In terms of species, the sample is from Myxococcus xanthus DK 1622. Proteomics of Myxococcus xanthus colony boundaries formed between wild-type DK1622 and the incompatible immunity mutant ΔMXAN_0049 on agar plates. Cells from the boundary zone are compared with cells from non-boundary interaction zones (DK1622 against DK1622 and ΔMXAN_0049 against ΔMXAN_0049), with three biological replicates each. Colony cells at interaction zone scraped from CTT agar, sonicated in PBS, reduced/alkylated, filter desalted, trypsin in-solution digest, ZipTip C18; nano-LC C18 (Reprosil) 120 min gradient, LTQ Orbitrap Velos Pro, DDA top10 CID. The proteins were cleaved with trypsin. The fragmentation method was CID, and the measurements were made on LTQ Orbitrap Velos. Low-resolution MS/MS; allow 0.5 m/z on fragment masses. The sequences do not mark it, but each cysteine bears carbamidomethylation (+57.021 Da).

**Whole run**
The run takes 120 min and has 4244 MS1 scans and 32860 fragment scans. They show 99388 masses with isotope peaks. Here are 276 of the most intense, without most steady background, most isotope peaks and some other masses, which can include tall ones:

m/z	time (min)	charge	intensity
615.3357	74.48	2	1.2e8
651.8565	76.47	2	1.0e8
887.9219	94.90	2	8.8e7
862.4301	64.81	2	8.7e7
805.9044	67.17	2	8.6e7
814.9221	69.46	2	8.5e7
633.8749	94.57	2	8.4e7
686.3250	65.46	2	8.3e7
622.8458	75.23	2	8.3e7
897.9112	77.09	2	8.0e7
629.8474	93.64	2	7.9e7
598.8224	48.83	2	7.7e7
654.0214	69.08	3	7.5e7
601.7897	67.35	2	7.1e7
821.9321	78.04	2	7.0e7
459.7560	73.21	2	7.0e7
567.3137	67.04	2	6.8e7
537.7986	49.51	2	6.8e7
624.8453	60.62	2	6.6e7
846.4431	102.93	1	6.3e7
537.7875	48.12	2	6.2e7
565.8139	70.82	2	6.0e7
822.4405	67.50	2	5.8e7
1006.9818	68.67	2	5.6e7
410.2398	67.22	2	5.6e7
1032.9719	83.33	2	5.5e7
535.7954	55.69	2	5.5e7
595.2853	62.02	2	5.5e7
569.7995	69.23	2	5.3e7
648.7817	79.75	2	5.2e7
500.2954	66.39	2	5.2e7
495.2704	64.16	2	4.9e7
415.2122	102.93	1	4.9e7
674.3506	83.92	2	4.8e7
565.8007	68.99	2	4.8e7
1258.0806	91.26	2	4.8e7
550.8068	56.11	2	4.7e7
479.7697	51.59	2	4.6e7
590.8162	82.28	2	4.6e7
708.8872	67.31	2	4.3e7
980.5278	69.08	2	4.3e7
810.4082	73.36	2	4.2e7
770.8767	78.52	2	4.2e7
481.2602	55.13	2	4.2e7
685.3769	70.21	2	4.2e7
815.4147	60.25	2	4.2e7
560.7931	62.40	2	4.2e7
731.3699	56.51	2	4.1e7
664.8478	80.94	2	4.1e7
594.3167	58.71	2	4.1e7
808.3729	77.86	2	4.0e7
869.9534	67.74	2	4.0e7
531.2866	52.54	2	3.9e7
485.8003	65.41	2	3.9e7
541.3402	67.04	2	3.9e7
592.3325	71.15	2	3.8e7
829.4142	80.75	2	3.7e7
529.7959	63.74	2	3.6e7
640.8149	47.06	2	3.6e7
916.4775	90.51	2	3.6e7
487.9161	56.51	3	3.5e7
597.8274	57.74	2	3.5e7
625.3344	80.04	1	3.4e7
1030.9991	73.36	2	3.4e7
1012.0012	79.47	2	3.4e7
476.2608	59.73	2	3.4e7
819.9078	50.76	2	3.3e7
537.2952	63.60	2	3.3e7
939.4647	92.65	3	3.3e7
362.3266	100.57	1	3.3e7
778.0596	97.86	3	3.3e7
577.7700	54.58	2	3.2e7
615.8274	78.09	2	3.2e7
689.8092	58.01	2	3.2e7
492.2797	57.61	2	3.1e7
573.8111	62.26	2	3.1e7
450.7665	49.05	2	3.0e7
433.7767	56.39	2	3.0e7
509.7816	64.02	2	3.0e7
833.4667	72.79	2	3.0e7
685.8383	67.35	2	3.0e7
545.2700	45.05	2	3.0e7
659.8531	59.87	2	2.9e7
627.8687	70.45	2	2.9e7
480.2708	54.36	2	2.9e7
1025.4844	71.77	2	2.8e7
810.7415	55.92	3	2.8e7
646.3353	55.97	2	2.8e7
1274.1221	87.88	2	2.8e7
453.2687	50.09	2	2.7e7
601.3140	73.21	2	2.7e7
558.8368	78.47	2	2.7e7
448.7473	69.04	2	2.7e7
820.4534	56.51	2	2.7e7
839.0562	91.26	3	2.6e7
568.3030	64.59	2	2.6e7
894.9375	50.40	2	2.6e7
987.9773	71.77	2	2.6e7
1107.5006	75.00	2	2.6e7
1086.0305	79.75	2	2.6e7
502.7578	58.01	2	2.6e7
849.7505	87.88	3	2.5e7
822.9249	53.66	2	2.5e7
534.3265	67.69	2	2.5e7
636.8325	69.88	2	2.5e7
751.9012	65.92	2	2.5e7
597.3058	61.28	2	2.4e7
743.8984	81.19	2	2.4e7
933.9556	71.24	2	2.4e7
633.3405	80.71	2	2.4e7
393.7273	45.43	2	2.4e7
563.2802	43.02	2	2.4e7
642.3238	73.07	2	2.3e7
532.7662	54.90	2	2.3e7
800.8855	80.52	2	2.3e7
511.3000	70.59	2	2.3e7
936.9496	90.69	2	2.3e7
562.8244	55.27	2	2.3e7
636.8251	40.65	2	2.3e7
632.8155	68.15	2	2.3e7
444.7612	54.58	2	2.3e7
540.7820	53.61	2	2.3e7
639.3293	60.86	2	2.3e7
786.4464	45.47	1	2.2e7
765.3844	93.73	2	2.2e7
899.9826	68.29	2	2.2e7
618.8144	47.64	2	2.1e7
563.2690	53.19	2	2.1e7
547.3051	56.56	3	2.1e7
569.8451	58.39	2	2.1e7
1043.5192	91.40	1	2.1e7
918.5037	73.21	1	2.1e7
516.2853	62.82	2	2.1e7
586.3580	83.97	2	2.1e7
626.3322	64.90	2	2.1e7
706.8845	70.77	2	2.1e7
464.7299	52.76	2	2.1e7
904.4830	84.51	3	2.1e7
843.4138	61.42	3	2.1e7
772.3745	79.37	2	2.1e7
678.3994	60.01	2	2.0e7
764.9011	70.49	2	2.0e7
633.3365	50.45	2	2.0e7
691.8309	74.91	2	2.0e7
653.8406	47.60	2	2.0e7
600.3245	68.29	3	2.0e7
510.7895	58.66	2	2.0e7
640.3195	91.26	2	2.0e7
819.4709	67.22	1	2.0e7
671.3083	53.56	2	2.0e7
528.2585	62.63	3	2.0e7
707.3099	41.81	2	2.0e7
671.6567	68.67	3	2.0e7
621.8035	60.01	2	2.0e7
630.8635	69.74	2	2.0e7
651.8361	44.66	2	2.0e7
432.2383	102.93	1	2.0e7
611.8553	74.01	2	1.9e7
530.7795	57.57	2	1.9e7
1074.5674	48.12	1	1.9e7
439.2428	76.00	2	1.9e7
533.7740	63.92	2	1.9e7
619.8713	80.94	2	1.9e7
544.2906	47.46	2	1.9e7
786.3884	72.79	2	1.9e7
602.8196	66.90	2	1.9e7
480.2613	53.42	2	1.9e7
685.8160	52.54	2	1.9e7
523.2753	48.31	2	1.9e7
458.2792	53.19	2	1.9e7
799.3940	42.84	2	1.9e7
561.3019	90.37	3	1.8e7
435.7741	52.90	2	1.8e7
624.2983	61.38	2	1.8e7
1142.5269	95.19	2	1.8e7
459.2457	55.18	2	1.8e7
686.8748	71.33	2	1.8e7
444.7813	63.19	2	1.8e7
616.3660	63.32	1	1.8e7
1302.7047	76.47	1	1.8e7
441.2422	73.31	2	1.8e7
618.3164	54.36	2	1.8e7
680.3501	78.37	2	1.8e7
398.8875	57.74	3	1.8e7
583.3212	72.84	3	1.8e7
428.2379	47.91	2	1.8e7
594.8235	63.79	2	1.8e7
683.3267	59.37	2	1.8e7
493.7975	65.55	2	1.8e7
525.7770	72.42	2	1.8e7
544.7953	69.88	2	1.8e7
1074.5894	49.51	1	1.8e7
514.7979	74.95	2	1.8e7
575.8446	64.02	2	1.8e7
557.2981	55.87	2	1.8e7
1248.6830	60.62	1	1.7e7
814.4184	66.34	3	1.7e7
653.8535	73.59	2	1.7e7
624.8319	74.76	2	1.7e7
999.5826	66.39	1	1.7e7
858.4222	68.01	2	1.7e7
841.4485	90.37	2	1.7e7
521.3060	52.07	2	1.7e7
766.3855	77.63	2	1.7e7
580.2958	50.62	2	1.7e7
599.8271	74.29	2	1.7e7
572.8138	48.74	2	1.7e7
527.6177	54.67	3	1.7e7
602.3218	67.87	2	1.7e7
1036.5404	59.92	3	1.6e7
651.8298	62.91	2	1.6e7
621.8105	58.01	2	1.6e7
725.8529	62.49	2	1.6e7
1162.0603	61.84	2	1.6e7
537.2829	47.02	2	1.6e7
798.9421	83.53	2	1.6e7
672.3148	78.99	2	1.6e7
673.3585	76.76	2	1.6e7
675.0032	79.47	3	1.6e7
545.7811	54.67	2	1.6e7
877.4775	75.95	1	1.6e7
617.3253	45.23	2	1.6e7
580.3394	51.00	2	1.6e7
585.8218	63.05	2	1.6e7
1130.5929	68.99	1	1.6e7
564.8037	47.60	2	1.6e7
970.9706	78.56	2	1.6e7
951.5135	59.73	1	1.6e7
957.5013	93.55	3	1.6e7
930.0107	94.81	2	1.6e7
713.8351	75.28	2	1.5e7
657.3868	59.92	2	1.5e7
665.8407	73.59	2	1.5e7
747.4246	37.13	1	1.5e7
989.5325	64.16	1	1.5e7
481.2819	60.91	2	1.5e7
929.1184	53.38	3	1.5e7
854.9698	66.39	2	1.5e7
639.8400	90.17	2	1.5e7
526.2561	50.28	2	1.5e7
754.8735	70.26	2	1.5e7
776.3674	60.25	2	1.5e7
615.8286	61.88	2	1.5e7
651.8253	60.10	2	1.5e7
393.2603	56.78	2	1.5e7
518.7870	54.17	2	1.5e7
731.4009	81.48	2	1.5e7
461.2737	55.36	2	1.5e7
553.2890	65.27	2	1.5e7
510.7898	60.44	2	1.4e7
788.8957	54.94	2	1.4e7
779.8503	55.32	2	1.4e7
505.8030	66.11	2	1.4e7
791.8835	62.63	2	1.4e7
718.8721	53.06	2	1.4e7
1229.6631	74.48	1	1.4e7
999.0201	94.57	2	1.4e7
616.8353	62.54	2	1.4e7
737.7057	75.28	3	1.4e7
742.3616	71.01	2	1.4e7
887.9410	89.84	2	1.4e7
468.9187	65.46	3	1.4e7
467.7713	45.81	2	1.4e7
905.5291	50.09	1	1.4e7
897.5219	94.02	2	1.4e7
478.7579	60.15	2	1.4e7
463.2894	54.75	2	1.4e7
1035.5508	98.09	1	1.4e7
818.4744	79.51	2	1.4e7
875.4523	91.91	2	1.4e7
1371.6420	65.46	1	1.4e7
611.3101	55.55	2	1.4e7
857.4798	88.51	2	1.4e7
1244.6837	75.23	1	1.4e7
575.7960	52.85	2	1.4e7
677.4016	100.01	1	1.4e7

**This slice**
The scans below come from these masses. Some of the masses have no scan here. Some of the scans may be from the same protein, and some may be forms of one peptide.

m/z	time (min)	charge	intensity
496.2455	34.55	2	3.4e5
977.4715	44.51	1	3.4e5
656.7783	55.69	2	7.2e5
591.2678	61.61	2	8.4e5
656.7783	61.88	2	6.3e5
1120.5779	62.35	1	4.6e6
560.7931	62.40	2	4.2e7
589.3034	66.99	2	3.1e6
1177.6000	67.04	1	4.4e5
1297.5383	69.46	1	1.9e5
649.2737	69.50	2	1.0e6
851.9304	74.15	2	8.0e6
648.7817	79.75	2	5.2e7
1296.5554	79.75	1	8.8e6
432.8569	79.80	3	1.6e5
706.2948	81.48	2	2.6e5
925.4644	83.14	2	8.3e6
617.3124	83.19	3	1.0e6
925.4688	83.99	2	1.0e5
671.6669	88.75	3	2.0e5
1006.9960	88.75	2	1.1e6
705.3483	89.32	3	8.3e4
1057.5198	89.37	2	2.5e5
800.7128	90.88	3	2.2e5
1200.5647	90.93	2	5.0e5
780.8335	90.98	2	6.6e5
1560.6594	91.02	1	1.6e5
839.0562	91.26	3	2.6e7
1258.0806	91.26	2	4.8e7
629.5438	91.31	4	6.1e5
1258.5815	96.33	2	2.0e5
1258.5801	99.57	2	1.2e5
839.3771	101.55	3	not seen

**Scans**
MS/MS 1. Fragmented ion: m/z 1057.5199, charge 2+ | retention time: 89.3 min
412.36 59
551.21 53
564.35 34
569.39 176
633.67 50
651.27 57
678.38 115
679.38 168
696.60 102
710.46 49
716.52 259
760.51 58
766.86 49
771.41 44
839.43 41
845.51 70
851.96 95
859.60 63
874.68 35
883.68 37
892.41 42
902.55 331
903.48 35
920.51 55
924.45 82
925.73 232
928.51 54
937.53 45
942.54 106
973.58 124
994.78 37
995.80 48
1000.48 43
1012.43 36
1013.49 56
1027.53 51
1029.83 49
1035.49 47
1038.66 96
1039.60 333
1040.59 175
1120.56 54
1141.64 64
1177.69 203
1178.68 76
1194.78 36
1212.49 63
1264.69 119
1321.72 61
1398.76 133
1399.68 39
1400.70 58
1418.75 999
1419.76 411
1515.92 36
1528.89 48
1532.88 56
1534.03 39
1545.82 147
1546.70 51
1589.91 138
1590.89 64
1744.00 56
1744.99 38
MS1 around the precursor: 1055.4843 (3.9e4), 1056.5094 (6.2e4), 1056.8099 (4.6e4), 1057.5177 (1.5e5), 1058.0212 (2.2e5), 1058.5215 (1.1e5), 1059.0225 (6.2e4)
Candidate: TYFLGNPGSGFAGEFPTPVR, probability 99%
Peak annotations: [(412.36, "b3"), (564.35, "b5-H2O"), (569.39, "y5"), (678.38, "b6-H2O"), (679.38, "b6-NH3"), (696.60, "b6"), (716.52, "y6"), (845.51, "y7"), (851.96, "y17++"), (902.55, "y8"), (903.48, "y8 isotope"), (920.51, "b9-NH3"), (925.73, "y18++"), (937.53, "b9"), (973.58, "y9"), (1120.56, "y10"), (1141.64, "b11"), (1177.69, "y11"), (1178.68, "y11 isotope"), (1194.78, "b12-H2O"), (1264.69, "y12"), (1321.72, "y13"), (1398.76, "b14"), (1399.68, "b14 isotope"), (1400.70, "y14-H2O"), (1418.75, "y14"), (1419.76, "y14 isotope"), (1528.89, "b15-NH3"), (1532.88, "y15"), (1534.03, "y15 isotope"), (1545.82, "b15"), (1546.70, "b15 isotope"), (1589.91, "y16"), (1590.89, "y16 isotope"), (1744.00, "b17"), (1744.99, "b17 isotope")]

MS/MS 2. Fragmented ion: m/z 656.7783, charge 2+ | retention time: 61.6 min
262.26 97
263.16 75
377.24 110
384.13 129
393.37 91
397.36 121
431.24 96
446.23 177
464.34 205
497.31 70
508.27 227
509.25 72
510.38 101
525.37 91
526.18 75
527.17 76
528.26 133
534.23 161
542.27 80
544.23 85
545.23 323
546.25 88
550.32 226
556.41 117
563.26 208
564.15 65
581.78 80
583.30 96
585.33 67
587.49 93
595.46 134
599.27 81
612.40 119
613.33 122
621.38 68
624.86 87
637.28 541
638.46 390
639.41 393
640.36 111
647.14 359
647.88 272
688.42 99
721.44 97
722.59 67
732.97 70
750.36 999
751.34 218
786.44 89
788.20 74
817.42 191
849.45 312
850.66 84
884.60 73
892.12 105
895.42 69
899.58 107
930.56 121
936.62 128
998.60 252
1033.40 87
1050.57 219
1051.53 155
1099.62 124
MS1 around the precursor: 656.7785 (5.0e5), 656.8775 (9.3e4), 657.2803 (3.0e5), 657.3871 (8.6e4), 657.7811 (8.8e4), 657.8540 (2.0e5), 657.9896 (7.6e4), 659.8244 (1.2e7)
Candidate: DM[Oxidation]NSVIEDMSR, probability 99%
Peak annotations: [(262.26, "y2"), (263.16, "b2"), (377.24, "b3"), (393.37, "y3"), (446.23, "b4-H2O"), (508.27, "y4"), (509.25, "y4 isotope"), (545.23, "b5-H2O"), (563.26, "b5"), (564.15, "b5 isotope"), (599.27, "y10++"), (637.28, "y5"), (647.88, "precursor-H2O++"), (750.36, "y6"), (751.34, "y6 isotope"), (849.45, "y7"), (936.62, "y8"), (1033.40, "b9-H2O"), (1050.57, "y9")]

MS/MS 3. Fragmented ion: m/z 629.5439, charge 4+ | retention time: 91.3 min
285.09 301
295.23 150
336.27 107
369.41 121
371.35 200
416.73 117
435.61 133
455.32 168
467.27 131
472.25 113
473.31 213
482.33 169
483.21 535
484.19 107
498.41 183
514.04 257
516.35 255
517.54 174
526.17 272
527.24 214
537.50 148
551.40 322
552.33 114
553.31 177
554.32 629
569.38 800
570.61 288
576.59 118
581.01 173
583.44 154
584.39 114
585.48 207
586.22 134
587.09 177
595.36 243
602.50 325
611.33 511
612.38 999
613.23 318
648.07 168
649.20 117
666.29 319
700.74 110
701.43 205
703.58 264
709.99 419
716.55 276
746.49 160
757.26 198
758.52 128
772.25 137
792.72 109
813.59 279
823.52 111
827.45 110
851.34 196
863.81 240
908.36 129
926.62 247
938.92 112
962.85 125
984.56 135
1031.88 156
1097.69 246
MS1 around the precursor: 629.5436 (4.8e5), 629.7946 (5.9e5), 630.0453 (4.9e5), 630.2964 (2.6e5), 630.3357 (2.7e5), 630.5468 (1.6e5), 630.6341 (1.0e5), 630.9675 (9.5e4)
Compared with scan 1, the neutral mass is about 401.12 Da heavier. Recurring here: scan 1's y5 and y6. Shifted by that mass: that scan's b3 to 813.59 (b7 here), b6 to 1097.69 (b10 here).
Candidate: DDGNTYFLGNPGSGFAGEFPTPVR, probability 90%
Peak annotations: [(371.35, "y3"), (569.38, "y5"), (666.29, "b6"), (709.99, "y14++"), (716.55, "y6"), (772.25, "b15++"), (813.59, "b7"), (926.62, "b8"), (1097.69, "b10")]

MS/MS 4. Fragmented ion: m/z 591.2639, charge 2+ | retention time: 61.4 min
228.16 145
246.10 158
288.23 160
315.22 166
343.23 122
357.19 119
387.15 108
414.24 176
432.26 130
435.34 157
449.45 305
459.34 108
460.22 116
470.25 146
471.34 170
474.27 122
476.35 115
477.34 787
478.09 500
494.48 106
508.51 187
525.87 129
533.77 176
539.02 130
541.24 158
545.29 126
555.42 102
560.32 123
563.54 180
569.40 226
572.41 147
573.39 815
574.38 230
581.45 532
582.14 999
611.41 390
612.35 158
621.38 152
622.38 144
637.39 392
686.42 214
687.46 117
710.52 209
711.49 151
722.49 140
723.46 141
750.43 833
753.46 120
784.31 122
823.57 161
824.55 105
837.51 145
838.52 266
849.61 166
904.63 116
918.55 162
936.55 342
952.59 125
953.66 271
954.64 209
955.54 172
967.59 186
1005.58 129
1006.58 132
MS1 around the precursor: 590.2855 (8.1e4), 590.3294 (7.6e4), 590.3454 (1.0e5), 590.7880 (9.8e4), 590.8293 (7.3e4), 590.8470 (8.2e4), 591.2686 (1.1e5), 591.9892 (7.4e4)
Against scan 2, this peptide measures about 131.03 Da lighter. Recurring here: scan 2's y4, y5, y6, y7 and y8. Shifted by that mass: that scan's b3 to 246.10 (b2 here), b5 to 432.26 (b4 here).
Candidate: MNSVIEDMSR, probability 99%
Peak annotations: [(228.16, "b2-H2O"), (246.10, "b2"), (315.22, "b3-H2O"), (414.24, "b4-H2O"), (432.26, "b4"), (508.51, "y4"), (525.87, "y9++"), (545.29, "b5"), (582.14, "precursor-H2O++"), (637.39, "y5"), (750.43, "y6"), (849.61, "y7"), (918.55, "y8-H2O"), (936.55, "y8")]

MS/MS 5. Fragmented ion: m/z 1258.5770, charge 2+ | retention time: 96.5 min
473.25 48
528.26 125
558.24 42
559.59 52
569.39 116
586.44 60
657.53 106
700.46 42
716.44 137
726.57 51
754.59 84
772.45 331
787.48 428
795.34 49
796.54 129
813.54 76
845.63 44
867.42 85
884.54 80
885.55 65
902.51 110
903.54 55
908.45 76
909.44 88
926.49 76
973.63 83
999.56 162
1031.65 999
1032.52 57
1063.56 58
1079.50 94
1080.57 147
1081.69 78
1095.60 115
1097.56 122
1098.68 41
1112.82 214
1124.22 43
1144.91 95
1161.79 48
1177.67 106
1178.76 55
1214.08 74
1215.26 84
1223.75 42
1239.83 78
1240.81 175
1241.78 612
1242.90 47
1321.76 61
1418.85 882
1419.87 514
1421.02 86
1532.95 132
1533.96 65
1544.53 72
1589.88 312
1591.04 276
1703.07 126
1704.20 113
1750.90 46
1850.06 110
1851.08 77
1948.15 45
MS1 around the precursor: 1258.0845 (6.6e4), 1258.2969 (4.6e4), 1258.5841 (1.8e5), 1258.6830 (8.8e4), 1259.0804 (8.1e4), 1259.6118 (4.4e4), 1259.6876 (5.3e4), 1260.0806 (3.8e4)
Candidate: DDGNTYFLGNPGSGFAGEFPTPVR as its M+1 isotope, probability 85%
Peak annotations: [(569.39, "y5"), (716.44, "y6"), (795.34, "b7-H2O"), (813.54, "b7"), (845.63, "y7"), (884.54, "y8-H2O"), (902.51, "y8"), (903.54, "y8 isotope"), (908.45, "b8-H2O"), (909.44, "b8-NH3"), (926.49, "b8"), (973.63, "y9"), (1079.50, "b10-H2O"), (1080.57, "b10-NH3"), (1081.69, "b10-NH3 isotope"), (1097.56, "b10"), (1098.68, "b10 isotope"), (1177.67, "y11"), (1178.76, "y11 isotope"), (1321.76, "y13"), (1418.85, "y14"), (1419.87, "y14 isotope"), (1532.95, "y15"), (1533.96, "y15 isotope"), (1589.88, "y16"), (1591.04, "y16 isotope"), (1703.07, "y17"), (1704.20, "y17 isotope"), (1850.06, "y18"), (1851.08, "y18 isotope")]

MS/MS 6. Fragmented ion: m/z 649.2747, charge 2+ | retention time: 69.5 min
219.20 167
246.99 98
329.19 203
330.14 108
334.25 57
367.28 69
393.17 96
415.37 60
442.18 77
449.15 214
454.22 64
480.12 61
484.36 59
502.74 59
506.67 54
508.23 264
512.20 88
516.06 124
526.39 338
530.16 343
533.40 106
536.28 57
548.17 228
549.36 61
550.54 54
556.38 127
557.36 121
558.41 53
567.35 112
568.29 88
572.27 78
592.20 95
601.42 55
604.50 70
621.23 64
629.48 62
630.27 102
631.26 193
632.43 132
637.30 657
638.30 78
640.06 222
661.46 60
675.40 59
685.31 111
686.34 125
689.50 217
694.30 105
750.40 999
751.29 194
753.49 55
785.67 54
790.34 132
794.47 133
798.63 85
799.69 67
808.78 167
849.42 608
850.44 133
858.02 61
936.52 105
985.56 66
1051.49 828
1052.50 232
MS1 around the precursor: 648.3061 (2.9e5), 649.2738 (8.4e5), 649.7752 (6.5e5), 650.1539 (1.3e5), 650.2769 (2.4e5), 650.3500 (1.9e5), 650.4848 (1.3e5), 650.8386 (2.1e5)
Relative to scan 2, the neutral mass is about 15.01 Da lighter. Shared peaks include scan 2's y3, y4, y5, y6, y7 and y8. Moved by the same mass: that scan's b5 to 548.17.
Candidate: DMN[Deamidated]SVIEDMSR, probability 98%
Peak annotations: [(219.20, "a2"), (246.99, "b2"), (334.25, "a3"), (393.17, "y3"), (449.15, "b4"), (508.23, "y4"), (526.39, "y9++"), (530.16, "b5-H2O"), (548.17, "b5"), (549.36, "b5 isotope"), (637.30, "y5"), (638.30, "y5 isotope"), (750.40, "y6"), (751.29, "y6 isotope"), (790.34, "b7"), (849.42, "y7"), (850.44, "y7 isotope"), (936.52, "y8"), (1051.49, "y9"), (1052.50, "y9 isotope")]

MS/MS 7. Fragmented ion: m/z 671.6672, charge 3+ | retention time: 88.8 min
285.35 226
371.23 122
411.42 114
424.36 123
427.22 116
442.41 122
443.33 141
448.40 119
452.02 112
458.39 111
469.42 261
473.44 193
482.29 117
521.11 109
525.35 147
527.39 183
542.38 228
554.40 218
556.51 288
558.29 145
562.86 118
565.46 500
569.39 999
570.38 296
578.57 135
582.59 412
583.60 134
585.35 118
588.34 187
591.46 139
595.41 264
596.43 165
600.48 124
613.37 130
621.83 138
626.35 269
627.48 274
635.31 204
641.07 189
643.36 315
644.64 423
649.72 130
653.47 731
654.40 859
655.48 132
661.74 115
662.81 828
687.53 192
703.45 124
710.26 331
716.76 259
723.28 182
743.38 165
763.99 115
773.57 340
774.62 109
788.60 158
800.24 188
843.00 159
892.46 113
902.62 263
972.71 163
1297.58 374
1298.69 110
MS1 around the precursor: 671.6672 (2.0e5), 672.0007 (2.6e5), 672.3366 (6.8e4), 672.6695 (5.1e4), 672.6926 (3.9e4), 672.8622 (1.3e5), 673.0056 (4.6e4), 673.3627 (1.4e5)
Compared with scan 1, the neutral mass is about 101.05 Da lighter. Shared peaks include scan 1's y5 and y8. Moved by the same mass: scan 1's b6 to 595.41 (b5 here), b14 to 1297.58 (b13 here).
Candidate: YFLGNPGSGFAGEFPTPVR, probability 70%
Peak annotations: [(285.35, "y5++"), (371.23, "y3"), (424.36, "b3"), (452.02, "y8++"), (521.11, "b10++"), (556.51, "b11++"), (569.39, "y5"), (570.38, "y5 isotope"), (595.41, "b5"), (649.72, "b13++"), (661.74, "y13++"), (710.26, "y14++"), (723.28, "b14++"), (902.62, "y8"), (1297.58, "b13"), (1298.69, "b13 isotope")]

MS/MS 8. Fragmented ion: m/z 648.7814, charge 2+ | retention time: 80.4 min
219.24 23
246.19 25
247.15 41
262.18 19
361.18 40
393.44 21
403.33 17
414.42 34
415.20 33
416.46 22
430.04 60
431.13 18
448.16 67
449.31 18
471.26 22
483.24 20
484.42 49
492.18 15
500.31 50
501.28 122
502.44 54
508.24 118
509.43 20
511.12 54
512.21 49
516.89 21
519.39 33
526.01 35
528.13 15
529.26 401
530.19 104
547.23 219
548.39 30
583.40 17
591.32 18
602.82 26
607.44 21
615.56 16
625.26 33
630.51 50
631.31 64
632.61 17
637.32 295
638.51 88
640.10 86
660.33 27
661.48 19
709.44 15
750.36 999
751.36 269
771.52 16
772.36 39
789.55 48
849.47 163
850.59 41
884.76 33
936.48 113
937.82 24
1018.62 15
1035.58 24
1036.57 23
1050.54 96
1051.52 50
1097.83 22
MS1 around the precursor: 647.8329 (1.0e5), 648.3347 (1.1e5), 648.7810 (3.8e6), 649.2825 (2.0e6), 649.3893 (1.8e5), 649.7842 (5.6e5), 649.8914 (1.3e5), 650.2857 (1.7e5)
Compared with scan 6, the neutral mass is about 0.99 Da lighter. The peaks in common include that scan's b2, y4, y5, y6, y7 and y8.
Candidate: DMNSVIEDMSR, probability 99%
Peak annotations: [(219.24, "a2"), (247.15, "b2"), (262.18, "y2"), (361.18, "b3"), (448.16, "b4"), (449.31, "b4 isotope"), (508.24, "y4"), (509.43, "y4 isotope"), (529.26, "b5-H2O"), (547.23, "b5"), (548.39, "b5 isotope"), (637.32, "y5"), (638.51, "y5 isotope"), (640.10, "precursor-H2O++"), (660.33, "b6"), (750.36, "y6"), (751.36, "y6 isotope"), (772.36, "b7-NH3"), (849.47, "y7"), (850.59, "y7 isotope"), (936.48, "y8"), (1035.58, "b9"), (1050.54, "y9"), (1051.52, "y9 isotope")]

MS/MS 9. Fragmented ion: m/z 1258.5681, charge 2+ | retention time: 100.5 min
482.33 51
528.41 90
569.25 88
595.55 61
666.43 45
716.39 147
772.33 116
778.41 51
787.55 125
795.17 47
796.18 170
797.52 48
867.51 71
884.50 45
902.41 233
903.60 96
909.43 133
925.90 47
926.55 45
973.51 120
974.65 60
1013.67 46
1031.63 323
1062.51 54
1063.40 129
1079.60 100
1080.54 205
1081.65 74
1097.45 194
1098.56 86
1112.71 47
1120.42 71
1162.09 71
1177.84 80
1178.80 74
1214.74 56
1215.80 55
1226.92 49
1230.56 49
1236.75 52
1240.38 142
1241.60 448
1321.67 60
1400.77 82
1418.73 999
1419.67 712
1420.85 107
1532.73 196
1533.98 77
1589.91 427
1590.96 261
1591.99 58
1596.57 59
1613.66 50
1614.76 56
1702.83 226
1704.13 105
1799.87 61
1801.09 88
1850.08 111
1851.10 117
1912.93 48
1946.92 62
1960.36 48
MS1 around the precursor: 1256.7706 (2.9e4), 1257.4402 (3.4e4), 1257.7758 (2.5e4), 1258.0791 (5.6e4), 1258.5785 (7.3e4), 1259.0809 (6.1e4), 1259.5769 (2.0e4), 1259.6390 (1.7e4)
Candidate: DDGNTYFLGNPGSGFAGEFPTPVR as its M+1 isotope, probability 70%; or DDGN[Deamidated]TYFLGNPGSGFAGEFPTPVR, probability 15%
Peak annotations (top candidate): [(569.25, "y5"), (716.39, "y6"), (796.18, "b7-NH3"), (884.50, "y8-H2O"), (902.41, "y8"), (903.60, "y8 isotope"), (909.43, "b8-NH3"), (926.55, "b8"), (973.51, "y9"), (974.65, "y9 isotope"), (1080.54, "b10-NH3"), (1081.65, "b10-NH3 isotope"), (1097.45, "b10"), (1098.56, "b10 isotope"), (1321.67, "y13"), (1400.77, "y14-H2O"), (1418.73, "y14"), (1419.67, "y14 isotope"), (1532.73, "y15"), (1589.91, "y16"), (1590.96, "y16 isotope"), (1596.57, "b16-NH3"), (1613.66, "b16"), (1614.76, "b16 isotope"), (1702.83, "y17"), (1799.87, "b18"), (1850.08, "y18"), (1851.10, "y18 isotope"), (1946.92, "b19")]

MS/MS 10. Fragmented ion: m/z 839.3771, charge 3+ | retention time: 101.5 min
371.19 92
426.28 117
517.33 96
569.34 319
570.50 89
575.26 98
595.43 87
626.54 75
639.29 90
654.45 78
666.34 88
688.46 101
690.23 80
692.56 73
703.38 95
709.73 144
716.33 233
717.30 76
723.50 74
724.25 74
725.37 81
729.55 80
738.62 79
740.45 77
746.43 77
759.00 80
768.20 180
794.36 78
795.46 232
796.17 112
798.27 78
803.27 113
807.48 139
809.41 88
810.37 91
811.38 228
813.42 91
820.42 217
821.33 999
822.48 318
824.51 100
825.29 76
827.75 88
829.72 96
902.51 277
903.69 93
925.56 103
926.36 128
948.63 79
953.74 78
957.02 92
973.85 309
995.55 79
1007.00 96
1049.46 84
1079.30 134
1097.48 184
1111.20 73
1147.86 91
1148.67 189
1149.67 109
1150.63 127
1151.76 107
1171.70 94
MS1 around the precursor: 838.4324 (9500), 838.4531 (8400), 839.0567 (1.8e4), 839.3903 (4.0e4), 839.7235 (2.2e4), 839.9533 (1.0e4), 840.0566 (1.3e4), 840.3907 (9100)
Candidate: DDGNTYFLGNPGSGFAGEFPTPVR as its M+1 isotope, probability 90%
Peak annotations: [(371.19, "y3"), (569.34, "y5"), (570.50, "y5 isotope"), (626.54, "b12++"), (666.34, "b6"), (716.33, "y6"), (717.30, "y6 isotope"), (795.46, "y16++"), (798.27, "b16-H2O++"), (807.48, "b16++"), (813.42, "b7"), (902.51, "y8"), (903.69, "y8 isotope"), (925.56, "y18++"), (926.36, "b8"), (973.85, "b19++"), (1007.00, "y19++"), (1097.48, "b10")]

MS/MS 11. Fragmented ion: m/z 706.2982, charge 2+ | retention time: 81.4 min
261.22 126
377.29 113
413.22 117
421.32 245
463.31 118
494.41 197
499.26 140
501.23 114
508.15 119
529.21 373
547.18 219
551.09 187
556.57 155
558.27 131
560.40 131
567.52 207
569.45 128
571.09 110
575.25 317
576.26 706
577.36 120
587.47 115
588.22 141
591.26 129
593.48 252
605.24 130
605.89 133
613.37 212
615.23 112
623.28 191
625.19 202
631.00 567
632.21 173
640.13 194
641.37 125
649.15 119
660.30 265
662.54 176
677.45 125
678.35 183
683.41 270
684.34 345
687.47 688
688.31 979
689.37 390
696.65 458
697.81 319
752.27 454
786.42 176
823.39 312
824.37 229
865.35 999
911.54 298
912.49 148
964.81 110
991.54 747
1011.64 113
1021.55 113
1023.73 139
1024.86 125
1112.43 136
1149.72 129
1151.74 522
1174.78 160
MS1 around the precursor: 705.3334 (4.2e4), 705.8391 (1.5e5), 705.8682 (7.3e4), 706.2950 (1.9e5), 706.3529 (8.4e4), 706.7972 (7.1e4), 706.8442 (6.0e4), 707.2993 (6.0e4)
Relative to scan 8, this peptide measures about 115.03 Da heavier. Shared peaks include that scan's b5 and b6. Moved by the same mass: that scan's y2 to 377.29 (y3 here), y4 to 623.28 (y5 here), y5 to 752.27 (y6 here), y6 to 865.35 (y7 here).
Candidate: DMNSVIEDMSRD, probability 99%
Peak annotations: [(377.29, "y3"), (508.15, "y4"), (529.21, "b5-H2O"), (547.18, "b5"), (605.24, "y5-H2O"), (623.28, "y5"), (660.30, "b6"), (752.27, "y6"), (865.35, "y7")]

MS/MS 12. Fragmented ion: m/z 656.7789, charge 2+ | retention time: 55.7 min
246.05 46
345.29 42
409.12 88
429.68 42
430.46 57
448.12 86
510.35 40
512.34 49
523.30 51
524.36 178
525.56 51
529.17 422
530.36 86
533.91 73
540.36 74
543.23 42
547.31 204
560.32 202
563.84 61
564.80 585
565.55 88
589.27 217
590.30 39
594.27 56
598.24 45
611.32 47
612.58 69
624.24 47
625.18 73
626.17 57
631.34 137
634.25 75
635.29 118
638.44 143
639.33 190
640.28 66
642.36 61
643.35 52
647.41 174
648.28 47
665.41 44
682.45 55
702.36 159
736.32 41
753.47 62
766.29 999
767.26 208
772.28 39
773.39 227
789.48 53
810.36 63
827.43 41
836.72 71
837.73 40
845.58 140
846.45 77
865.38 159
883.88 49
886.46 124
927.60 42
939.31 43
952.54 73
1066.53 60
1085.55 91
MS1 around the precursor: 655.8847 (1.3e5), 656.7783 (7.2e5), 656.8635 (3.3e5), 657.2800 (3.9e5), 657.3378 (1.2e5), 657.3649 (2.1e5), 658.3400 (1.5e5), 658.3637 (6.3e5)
Compared with scan 8, the neutral mass is about 16.00 Da heavier. Shared peaks include that scan's b4 and b5. Moved by the same mass: that scan's y4 to 524.36, y6 to 766.29, y7 to 865.38, y8 to 952.54, y9 to 1066.53.
Candidate: DMNSVIEDM[Oxidation]SR, probability 99%
Peak annotations: [(409.12, "y3"), (448.12, "b4"), (524.36, "y4"), (529.17, "b5-H2O"), (530.36, "b5-H2O isotope"), (547.31, "b5"), (635.29, "y5-H2O"), (642.36, "b6-H2O"), (766.29, "y6"), (767.26, "y6 isotope"), (772.28, "b7-NH3"), (865.38, "y7"), (952.54, "y8"), (1066.53, "y9")]

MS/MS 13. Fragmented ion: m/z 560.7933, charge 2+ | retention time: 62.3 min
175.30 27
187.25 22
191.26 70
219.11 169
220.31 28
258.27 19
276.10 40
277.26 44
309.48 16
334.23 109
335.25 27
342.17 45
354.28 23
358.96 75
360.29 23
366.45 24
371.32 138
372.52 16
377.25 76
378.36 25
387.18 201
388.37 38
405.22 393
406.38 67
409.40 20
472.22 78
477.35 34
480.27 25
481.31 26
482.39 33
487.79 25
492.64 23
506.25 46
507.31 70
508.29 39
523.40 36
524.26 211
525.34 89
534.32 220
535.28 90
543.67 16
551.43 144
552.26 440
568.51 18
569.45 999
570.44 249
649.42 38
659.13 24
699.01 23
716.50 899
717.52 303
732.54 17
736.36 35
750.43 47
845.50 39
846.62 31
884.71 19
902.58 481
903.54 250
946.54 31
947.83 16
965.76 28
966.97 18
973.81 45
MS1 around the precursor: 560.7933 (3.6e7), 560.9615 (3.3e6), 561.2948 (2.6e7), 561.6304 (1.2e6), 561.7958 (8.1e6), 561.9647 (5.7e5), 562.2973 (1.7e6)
Relative to scan 1, the neutral mass is about 993.45 Da lighter. The peaks in common include that scan's y5, y6, y7 and y8. Moved by the same mass: that scan's b14 to 405.22 (b4 here), b17 to 750.43 (b7 here).
Candidate: FAGEFPTPVR, probability 99%
Peak annotations: [(175.30, "y1"), (191.26, "a2"), (219.11, "b2"), (258.27, "b3-H2O"), (354.28, "y3-NH3"), (371.32, "y3"), (372.52, "y3 isotope"), (377.25, "a4"), (387.18, "b4-H2O"), (388.37, "b4-H2O isotope"), (405.22, "b4"), (406.38, "b4 isotope"), (472.22, "y4"), (524.26, "a5"), (534.32, "b5-H2O"), (535.28, "b5-H2O isotope"), (551.43, "y5-H2O"), (569.45, "y5"), (570.44, "y5 isotope"), (649.42, "b6"), (716.50, "y6"), (717.52, "y6 isotope"), (750.43, "b7"), (845.50, "y7"), (902.58, "y8"), (903.54, "y8 isotope"), (946.54, "b9")]

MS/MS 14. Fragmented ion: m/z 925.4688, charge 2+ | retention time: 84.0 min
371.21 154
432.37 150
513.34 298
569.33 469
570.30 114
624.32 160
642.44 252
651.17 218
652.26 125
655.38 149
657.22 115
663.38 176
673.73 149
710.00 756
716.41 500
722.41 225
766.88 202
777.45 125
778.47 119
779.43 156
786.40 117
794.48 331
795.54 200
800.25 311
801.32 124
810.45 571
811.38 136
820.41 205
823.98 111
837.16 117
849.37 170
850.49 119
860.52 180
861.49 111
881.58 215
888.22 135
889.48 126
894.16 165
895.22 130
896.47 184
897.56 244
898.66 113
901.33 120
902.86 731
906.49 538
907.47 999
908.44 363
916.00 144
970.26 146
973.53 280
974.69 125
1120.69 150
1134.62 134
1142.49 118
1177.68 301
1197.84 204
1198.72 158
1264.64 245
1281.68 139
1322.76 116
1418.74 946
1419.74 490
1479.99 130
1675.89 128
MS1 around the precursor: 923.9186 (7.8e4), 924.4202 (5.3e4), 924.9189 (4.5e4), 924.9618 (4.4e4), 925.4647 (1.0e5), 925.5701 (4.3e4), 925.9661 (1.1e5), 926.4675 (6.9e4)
Compared with scan 1, this peptide measures about 264.10 Da lighter. The peaks in common include that scan's y5, y6, y9, y10, y11, y12 and y14. Shifted by that mass: scan 1's b6 to 432.37 (b4 here), b14 to 1134.62 (b12 here), b15 to 1281.68 (b13 here).
Candidate: FLGNPGSGFAGEFPTPVR, probability 99%
Peak annotations: [(371.21, "y3"), (432.37, "b4"), (569.33, "y5"), (570.30, "y5 isotope"), (655.38, "b7-H2O"), (710.00, "y14++"), (716.41, "y6"), (766.88, "y15++"), (973.53, "y9"), (974.69, "y9 isotope"), (1120.69, "y10"), (1134.62, "b12"), (1177.68, "y11"), (1264.64, "y12"), (1281.68, "b13"), (1418.74, "y14"), (1419.74, "y14 isotope"), (1675.89, "b17")]

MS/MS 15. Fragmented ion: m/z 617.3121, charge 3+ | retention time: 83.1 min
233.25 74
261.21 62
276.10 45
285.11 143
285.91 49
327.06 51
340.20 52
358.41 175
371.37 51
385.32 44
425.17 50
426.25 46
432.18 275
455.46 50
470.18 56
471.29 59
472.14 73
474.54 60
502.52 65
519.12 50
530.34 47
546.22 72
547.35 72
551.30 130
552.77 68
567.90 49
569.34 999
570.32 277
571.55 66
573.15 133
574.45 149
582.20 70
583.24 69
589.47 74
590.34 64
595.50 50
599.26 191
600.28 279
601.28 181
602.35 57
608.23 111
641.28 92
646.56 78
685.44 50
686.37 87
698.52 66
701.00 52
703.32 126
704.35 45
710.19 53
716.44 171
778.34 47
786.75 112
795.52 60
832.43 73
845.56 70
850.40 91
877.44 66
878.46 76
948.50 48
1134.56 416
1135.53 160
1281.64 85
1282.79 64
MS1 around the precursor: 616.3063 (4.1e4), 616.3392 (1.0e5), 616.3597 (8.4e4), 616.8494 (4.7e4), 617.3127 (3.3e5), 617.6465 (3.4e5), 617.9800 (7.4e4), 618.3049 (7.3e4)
The same neutral mass as scan 14, at another charge. Shared peaks include that scan's b4, b12, b13, y3, y5 and y6.
Candidate: FLGNPGSGFAGEFPTPVR, probability 99%
Peak annotations: [(233.25, "a2"), (261.21, "b2"), (285.11, "y5++"), (371.37, "y3"), (432.18, "b4"), (551.30, "y5-H2O"), (567.90, "b12++"), (569.34, "y5"), (570.32, "y5 isotope"), (589.47, "y11++"), (641.28, "b13++"), (698.52, "y6-H2O"), (716.44, "y6"), (795.52, "y16++"), (845.56, "y7"), (877.44, "b9"), (948.50, "b10"), (1134.56, "b12"), (1135.53, "b12 isotope"), (1281.64, "b13"), (1282.79, "b13 isotope")]

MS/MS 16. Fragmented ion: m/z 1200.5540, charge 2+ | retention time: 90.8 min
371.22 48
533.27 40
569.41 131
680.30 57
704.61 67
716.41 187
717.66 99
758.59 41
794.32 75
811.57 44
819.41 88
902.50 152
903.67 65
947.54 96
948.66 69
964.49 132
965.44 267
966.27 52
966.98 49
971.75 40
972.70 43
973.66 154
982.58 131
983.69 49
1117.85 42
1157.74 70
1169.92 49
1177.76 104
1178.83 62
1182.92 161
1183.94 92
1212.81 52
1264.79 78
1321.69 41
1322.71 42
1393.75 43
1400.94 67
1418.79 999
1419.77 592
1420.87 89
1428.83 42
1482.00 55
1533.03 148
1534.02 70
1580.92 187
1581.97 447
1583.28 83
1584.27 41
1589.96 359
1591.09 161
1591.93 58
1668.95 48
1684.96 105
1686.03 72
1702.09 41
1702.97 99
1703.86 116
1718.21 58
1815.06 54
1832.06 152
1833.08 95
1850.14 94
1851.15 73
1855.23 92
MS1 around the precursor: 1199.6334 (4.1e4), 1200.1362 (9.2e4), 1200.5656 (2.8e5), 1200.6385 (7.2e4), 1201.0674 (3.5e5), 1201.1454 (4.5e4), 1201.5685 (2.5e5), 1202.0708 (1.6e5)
Compared with scan 3, this peptide measures about 115.05 Da lighter. The peaks in common include that scan's y5 and y6. Moved by the same mass: that scan's b8 to 811.57 (b7 here), b10 to 982.58 (b9 here).
Candidate: DGNTYFLGNPGSGFAGEFPTPVR, probability 90%
Peak annotations: [(533.27, "b5-H2O"), (569.41, "y5"), (680.30, "b6-H2O"), (716.41, "y6"), (794.32, "b7-NH3"), (811.57, "b7"), (902.50, "y8"), (903.67, "y8 isotope"), (964.49, "b9-H2O"), (965.44, "b9-NH3"), (966.27, "b9-NH3 isotope"), (973.66, "y9"), (982.58, "b9"), (983.69, "b9 isotope"), (1177.76, "y11"), (1178.83, "y11 isotope"), (1264.79, "y12"), (1321.69, "y13"), (1322.71, "y13 isotope"), (1400.94, "y14-H2O"), (1418.79, "y14"), (1419.77, "y14 isotope"), (1533.03, "y15"), (1534.02, "y15 isotope"), (1589.96, "y16"), (1591.09, "y16 isotope"), (1684.96, "b17"), (1702.97, "y17"), (1703.86, "y17 isotope"), (1815.06, "b18-NH3"), (1832.06, "b18 or y18-H2O"), (1850.14, "y18"), (1851.15, "y18 isotope")]

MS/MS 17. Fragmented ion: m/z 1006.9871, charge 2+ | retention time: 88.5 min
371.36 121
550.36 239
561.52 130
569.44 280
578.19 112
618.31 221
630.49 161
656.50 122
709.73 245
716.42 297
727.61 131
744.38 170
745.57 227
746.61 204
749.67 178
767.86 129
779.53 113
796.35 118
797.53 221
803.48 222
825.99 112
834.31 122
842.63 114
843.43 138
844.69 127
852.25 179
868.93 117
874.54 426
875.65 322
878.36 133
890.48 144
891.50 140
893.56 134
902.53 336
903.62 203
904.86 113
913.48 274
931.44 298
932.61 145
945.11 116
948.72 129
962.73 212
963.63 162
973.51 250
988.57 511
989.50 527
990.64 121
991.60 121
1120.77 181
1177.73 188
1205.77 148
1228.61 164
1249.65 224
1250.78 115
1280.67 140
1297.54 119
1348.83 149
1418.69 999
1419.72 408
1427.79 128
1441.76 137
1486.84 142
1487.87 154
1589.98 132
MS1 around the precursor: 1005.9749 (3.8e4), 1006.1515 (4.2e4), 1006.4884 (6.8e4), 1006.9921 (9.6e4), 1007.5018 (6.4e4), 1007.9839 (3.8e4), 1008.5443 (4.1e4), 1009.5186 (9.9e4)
Against scan 1, this peptide measures about 101.07 Da lighter. Recurring here: scan 1's y6, y8, y9, y10, y11, y14, y16 and y17++. Shifted by that mass: that scan's b14 to 1297.54 (b13 here).
Candidate: YFLGNPGSGFAGEFPTPVR, probability 90%
Peak annotations: [(371.36, "y3"), (569.44, "y5"), (578.19, "b5-NH3"), (716.42, "y6"), (852.25, "y17++"), (893.56, "b9"), (902.53, "y8"), (903.62, "y8 isotope"), (973.51, "y9"), (1120.77, "y10"), (1177.73, "y11"), (1280.67, "b13-NH3"), (1297.54, "b13"), (1418.69, "y14"), (1419.72, "y14 isotope"), (1589.98, "y16")]

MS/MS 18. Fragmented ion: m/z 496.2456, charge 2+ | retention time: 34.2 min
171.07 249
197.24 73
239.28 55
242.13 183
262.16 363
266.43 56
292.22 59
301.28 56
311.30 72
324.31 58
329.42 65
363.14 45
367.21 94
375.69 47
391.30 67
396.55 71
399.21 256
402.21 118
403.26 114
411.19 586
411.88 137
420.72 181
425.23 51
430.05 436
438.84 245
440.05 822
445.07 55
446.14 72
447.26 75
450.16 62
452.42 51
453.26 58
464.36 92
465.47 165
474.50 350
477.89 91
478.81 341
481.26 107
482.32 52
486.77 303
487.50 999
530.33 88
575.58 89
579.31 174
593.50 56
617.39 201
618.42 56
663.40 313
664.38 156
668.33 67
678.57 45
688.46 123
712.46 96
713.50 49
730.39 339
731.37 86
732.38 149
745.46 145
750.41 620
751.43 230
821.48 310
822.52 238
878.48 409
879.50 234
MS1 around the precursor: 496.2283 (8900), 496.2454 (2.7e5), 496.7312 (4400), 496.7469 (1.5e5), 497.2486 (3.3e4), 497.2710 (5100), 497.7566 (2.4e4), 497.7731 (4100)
Candidate: LGASYTHKD, probability 99%
Peak annotations: [(171.07, "b2"), (242.13, "b3"), (262.16, "y2"), (301.28, "a4"), (311.30, "b4-H2O"), (375.69, "y6++"), (399.21, "y3"), (411.19, "y7++"), (430.05, "b8++"), (440.05, "y8++"), (487.50, "precursor-H2O++"), (663.40, "y5"), (664.38, "y5 isotope"), (712.46, "b7-H2O"), (713.50, "b7-H2O isotope"), (730.39, "b7"), (731.37, "b7 isotope"), (732.38, "y6-H2O"), (750.41, "y6"), (751.43, "y6 isotope"), (821.48, "y7"), (878.48, "y8"), (879.50, "y8 isotope")]

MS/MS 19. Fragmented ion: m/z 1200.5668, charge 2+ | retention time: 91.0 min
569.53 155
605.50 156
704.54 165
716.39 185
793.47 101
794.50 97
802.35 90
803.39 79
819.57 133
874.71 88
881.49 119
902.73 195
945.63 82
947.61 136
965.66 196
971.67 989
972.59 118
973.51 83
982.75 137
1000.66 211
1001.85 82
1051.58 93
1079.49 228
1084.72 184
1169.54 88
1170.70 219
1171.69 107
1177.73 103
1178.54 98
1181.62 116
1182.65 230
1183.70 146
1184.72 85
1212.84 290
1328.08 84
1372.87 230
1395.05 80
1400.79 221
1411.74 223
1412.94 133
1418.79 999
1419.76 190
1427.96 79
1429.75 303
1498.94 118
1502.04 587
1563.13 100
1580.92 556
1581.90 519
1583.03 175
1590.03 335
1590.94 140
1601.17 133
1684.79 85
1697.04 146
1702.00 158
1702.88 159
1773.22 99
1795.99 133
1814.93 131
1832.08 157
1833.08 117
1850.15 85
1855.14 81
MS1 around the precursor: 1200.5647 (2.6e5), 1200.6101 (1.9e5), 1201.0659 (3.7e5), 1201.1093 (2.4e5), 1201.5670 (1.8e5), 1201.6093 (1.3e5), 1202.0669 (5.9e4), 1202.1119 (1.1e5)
The same precursor as scan 16 and at about the same time. Shared peaks include scan 16's b17, y5, y6, y8, y11, y14, y16 and y18.
Candidate: DGNTYFLGNPGSGFAGEFPTPVR, probability 90%
Peak annotations: [(569.53, "y5"), (716.39, "y6"), (793.47, "b7-H2O"), (902.73, "y8"), (965.66, "b9-NH3"), (1051.58, "a10"), (1079.49, "b10"), (1177.73, "y11"), (1400.79, "y14-H2O"), (1418.79, "y14"), (1419.76, "y14 isotope"), (1427.96, "b14"), (1590.03, "y16"), (1590.94, "y16 isotope"), (1684.79, "b17"), (1814.93, "b18-NH3"), (1832.08, "b18 or y18-H2O"), (1850.15, "y18")]

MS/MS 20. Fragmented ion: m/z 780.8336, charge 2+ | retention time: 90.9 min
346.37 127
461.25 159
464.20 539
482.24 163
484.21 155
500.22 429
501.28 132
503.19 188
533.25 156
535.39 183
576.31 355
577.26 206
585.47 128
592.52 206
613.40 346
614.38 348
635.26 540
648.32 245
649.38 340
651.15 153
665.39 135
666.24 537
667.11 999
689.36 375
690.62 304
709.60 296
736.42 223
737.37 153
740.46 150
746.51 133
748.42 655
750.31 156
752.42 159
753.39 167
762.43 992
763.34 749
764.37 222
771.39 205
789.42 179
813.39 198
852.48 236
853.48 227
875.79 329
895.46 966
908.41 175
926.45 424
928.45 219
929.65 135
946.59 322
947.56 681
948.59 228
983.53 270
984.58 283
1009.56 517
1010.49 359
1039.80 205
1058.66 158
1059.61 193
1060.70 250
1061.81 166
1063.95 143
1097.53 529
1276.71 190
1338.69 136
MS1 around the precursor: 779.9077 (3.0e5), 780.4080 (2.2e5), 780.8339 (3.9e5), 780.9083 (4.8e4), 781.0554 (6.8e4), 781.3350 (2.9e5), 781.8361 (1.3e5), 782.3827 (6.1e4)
Relative to scan 3, this peptide measures about 954.49 Da lighter. Recurring here: that scan's b6, b7, b8 and b10.
Candidate: DDGNTYFLGNPGSGF, probability 99%
Peak annotations: [(464.20, "y5"), (503.19, "b5"), (635.26, "y7"), (648.32, "b6-H2O"), (666.24, "b6"), (748.42, "y8"), (813.39, "b7"), (895.46, "y9"), (908.41, "b8-H2O"), (926.45, "b8"), (983.53, "b9"), (1058.66, "y10"), (1097.53, "b10"), (1338.69, "b13")]

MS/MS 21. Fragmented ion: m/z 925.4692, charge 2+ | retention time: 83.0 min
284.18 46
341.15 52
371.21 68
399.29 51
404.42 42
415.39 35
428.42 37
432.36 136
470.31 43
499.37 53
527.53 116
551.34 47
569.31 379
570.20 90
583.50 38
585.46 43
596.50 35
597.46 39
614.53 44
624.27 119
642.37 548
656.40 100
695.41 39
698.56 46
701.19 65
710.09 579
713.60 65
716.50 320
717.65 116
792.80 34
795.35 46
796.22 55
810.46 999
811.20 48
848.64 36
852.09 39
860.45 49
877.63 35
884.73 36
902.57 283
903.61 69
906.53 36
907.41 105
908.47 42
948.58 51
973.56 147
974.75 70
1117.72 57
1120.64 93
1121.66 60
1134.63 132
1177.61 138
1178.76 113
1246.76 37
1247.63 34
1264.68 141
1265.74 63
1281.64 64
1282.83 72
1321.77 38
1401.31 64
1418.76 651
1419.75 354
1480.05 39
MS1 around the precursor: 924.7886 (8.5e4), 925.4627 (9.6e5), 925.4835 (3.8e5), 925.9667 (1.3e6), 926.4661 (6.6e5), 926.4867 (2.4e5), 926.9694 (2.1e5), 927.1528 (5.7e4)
Same precursor as scan 14. The peaks in common include that scan's y3, y6, y9, y10, y11, y12, y14 and y14++.
Candidate: FLGNPGSGFAGEFPTPVR, probability 99%
Peak annotations: [(371.21, "y3"), (404.42, "a4"), (415.39, "b4-NH3"), (432.36, "b4"), (551.34, "y5-H2O"), (569.31, "y5 or b6-NH3"), (656.40, "b7-NH3"), (710.09, "y14++"), (716.50, "y6"), (717.65, "y6 isotope"), (852.09, "y17++"), (860.45, "b9-NH3"), (902.57, "y8"), (903.61, "y8 isotope"), (948.58, "b10"), (973.56, "y9"), (974.75, "y9 isotope"), (1120.64, "y10"), (1121.66, "y10 isotope"), (1134.63, "b12"), (1177.61, "y11"), (1178.76, "y11 isotope"), (1246.76, "y12-H2O"), (1264.68, "y12"), (1265.74, "y12 isotope"), (1281.64, "b13"), (1321.77, "y13"), (1418.76, "y14"), (1419.75, "y14 isotope")]

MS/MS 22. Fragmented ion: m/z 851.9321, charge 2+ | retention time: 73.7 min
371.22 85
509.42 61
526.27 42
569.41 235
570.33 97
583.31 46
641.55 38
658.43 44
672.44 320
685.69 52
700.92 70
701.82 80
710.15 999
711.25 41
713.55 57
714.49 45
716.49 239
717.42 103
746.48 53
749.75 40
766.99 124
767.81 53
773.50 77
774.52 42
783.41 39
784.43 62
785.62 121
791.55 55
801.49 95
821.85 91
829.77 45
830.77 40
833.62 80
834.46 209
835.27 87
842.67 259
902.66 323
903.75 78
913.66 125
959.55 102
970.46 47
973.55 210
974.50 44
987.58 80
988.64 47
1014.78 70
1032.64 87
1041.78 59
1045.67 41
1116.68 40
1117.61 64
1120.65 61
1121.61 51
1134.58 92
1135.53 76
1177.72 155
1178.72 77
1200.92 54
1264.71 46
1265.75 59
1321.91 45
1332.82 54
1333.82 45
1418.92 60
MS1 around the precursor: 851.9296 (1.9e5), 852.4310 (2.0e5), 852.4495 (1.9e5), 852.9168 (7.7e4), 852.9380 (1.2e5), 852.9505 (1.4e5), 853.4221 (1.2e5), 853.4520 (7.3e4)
Against scan 15, this peptide measures about 147.06 Da lighter. Shared peaks include scan 15's y3, y5 and y6. Moved by the same mass: that scan's b10 to 801.49 (b9 here), b12 to 987.58 (b11 here), b13 to 1134.58 (b12 here).
Candidate: LGNPGSGFAGEFPTPVR, probability 99%
Peak annotations: [(371.22, "y3"), (509.42, "b6-NH3"), (526.27, "b6"), (569.41, "y5"), (570.33, "y5 isotope"), (583.31, "b7"), (710.15, "y14++"), (713.55, "b8-NH3"), (716.49, "y6"), (717.42, "y6 isotope"), (766.99, "y15++"), (773.50, "a9"), (783.41, "b9-H2O"), (784.43, "b9-NH3"), (801.49, "b9"), (902.66, "y8"), (903.75, "y8 isotope"), (959.55, "a11"), (970.46, "b11-NH3"), (973.55, "y9"), (974.50, "y9 isotope"), (987.58, "b11"), (988.64, "b11 isotope"), (1116.68, "b12-H2O"), (1117.61, "b12-NH3"), (1120.65, "y10"), (1121.61, "y10 isotope"), (1134.58, "b12"), (1135.53, "b12 isotope"), (1177.72, "y11"), (1178.72, "y11 isotope"), (1264.71, "y12"), (1332.82, "b14"), (1333.82, "b14 isotope"), (1418.92, "y14")]

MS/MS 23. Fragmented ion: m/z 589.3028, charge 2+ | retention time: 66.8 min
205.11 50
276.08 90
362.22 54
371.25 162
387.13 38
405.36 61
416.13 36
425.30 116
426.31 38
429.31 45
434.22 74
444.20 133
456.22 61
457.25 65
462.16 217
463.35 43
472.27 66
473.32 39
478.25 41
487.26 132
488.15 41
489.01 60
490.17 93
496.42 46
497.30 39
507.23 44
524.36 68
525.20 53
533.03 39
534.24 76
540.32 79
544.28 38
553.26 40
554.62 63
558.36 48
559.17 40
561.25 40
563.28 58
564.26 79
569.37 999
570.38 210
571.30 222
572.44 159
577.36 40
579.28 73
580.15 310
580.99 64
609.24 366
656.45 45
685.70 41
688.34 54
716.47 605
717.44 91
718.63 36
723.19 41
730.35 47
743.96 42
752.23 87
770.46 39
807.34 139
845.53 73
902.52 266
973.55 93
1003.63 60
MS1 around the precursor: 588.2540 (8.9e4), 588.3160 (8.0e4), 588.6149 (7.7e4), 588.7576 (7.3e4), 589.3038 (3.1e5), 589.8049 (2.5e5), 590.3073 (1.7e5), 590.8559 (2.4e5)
Relative to scan 13, this peptide measures about 57.02 Da heavier. Recurring here: that scan's y3, y4, y5, y6, y7 and y8. Shifted by that mass: that scan's b2 to 276.08 (b3 here), b4 to 462.16 (b5 here), b7 to 807.34 (b8 here), b9 to 1003.63 (b10 here).
Candidate: GFAGEFPTPVR, probability 99%
Peak annotations: [(205.11, "b2"), (276.08, "b3"), (371.25, "y3"), (434.22, "a5"), (444.20, "b5-H2O"), (462.16, "b5"), (463.35, "b5 isotope"), (472.27, "y4"), (487.26, "y9++"), (569.37, "y5"), (570.38, "y5 isotope"), (580.15, "precursor-H2O++"), (609.24, "b6"), (688.34, "b7-H2O"), (716.47, "y6"), (717.44, "y6 isotope"), (807.34, "b8"), (845.53, "y7"), (902.52, "y8"), (973.55, "y9"), (1003.63, "b10")]

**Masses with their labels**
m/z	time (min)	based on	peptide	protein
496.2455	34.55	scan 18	LGASYTHKD	oar
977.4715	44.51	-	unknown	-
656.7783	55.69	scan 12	DMNSVIEDM[Oxidation]SR	oar
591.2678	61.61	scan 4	MNSVIEDMSR	oar
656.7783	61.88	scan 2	DM[Oxidation]NSVIEDMSR	oar
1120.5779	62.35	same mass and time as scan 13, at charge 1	FAGEFPTPVR	oar
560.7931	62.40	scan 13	FAGEFPTPVR	oar
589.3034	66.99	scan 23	GFAGEFPTPVR	oar
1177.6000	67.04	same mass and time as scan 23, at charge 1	GFAGEFPTPVR	oar
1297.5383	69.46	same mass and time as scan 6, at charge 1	DMN[Deamidated]SVIEDMSR	oar
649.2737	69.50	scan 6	DMN[Deamidated]SVIEDMSR	oar
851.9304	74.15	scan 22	LGNPGSGFAGEFPTPVR	oar
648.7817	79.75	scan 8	DMNSVIEDMSR	oar
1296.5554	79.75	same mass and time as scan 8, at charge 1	DMNSVIEDMSR	oar
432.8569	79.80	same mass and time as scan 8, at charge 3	DMNSVIEDMSR	oar
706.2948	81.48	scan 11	DMNSVIEDMSRD	oar
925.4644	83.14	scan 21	FLGNPGSGFAGEFPTPVR	oar
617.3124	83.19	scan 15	FLGNPGSGFAGEFPTPVR	oar
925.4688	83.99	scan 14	FLGNPGSGFAGEFPTPVR	oar
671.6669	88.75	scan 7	YFLGNPGSGFAGEFPTPVR (uncertain)	oar, if the peptide is right
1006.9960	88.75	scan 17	YFLGNPGSGFAGEFPTPVR	oar
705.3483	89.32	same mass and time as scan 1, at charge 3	TYFLGNPGSGFAGEFPTPVR	oar
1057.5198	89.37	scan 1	TYFLGNPGSGFAGEFPTPVR	oar
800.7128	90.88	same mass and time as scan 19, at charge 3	DGNTYFLGNPGSGFAGEFPTPVR	oar
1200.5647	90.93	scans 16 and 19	DGNTYFLGNPGSGFAGEFPTPVR	oar
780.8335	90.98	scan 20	DDGNTYFLGNPGSGF	oar
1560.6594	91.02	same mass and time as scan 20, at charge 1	DDGNTYFLGNPGSGF	oar
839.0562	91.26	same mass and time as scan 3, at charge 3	DDGNTYFLGNPGSGFAGEFPTPVR	oar
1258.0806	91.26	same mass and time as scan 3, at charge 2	DDGNTYFLGNPGSGFAGEFPTPVR	oar
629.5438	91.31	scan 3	DDGNTYFLGNPGSGFAGEFPTPVR	oar
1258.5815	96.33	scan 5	DDGNTYFLGNPGSGFAGEFPTPVR as its M+1 isotope	oar
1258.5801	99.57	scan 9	DDGNTYFLGNPGSGFAGEFPTPVR as its M+1 isotope (modification uncertain)	oar
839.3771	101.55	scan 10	DDGNTYFLGNPGSGFAGEFPTPVR as its M+1 isotope	oar

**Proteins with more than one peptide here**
- Scans 1, 2, 3, 4, 5, 6, 8, 9, 10, 11, 12, 13, 14, 15, 16, 17, 18, 19, 20, 21, 22 and 23: 13 peptides of TonB-dependent transporter Oar (oar, P38370). These scans cover residues 782-824 of its 1061 residues. Scan 7 may belong here too.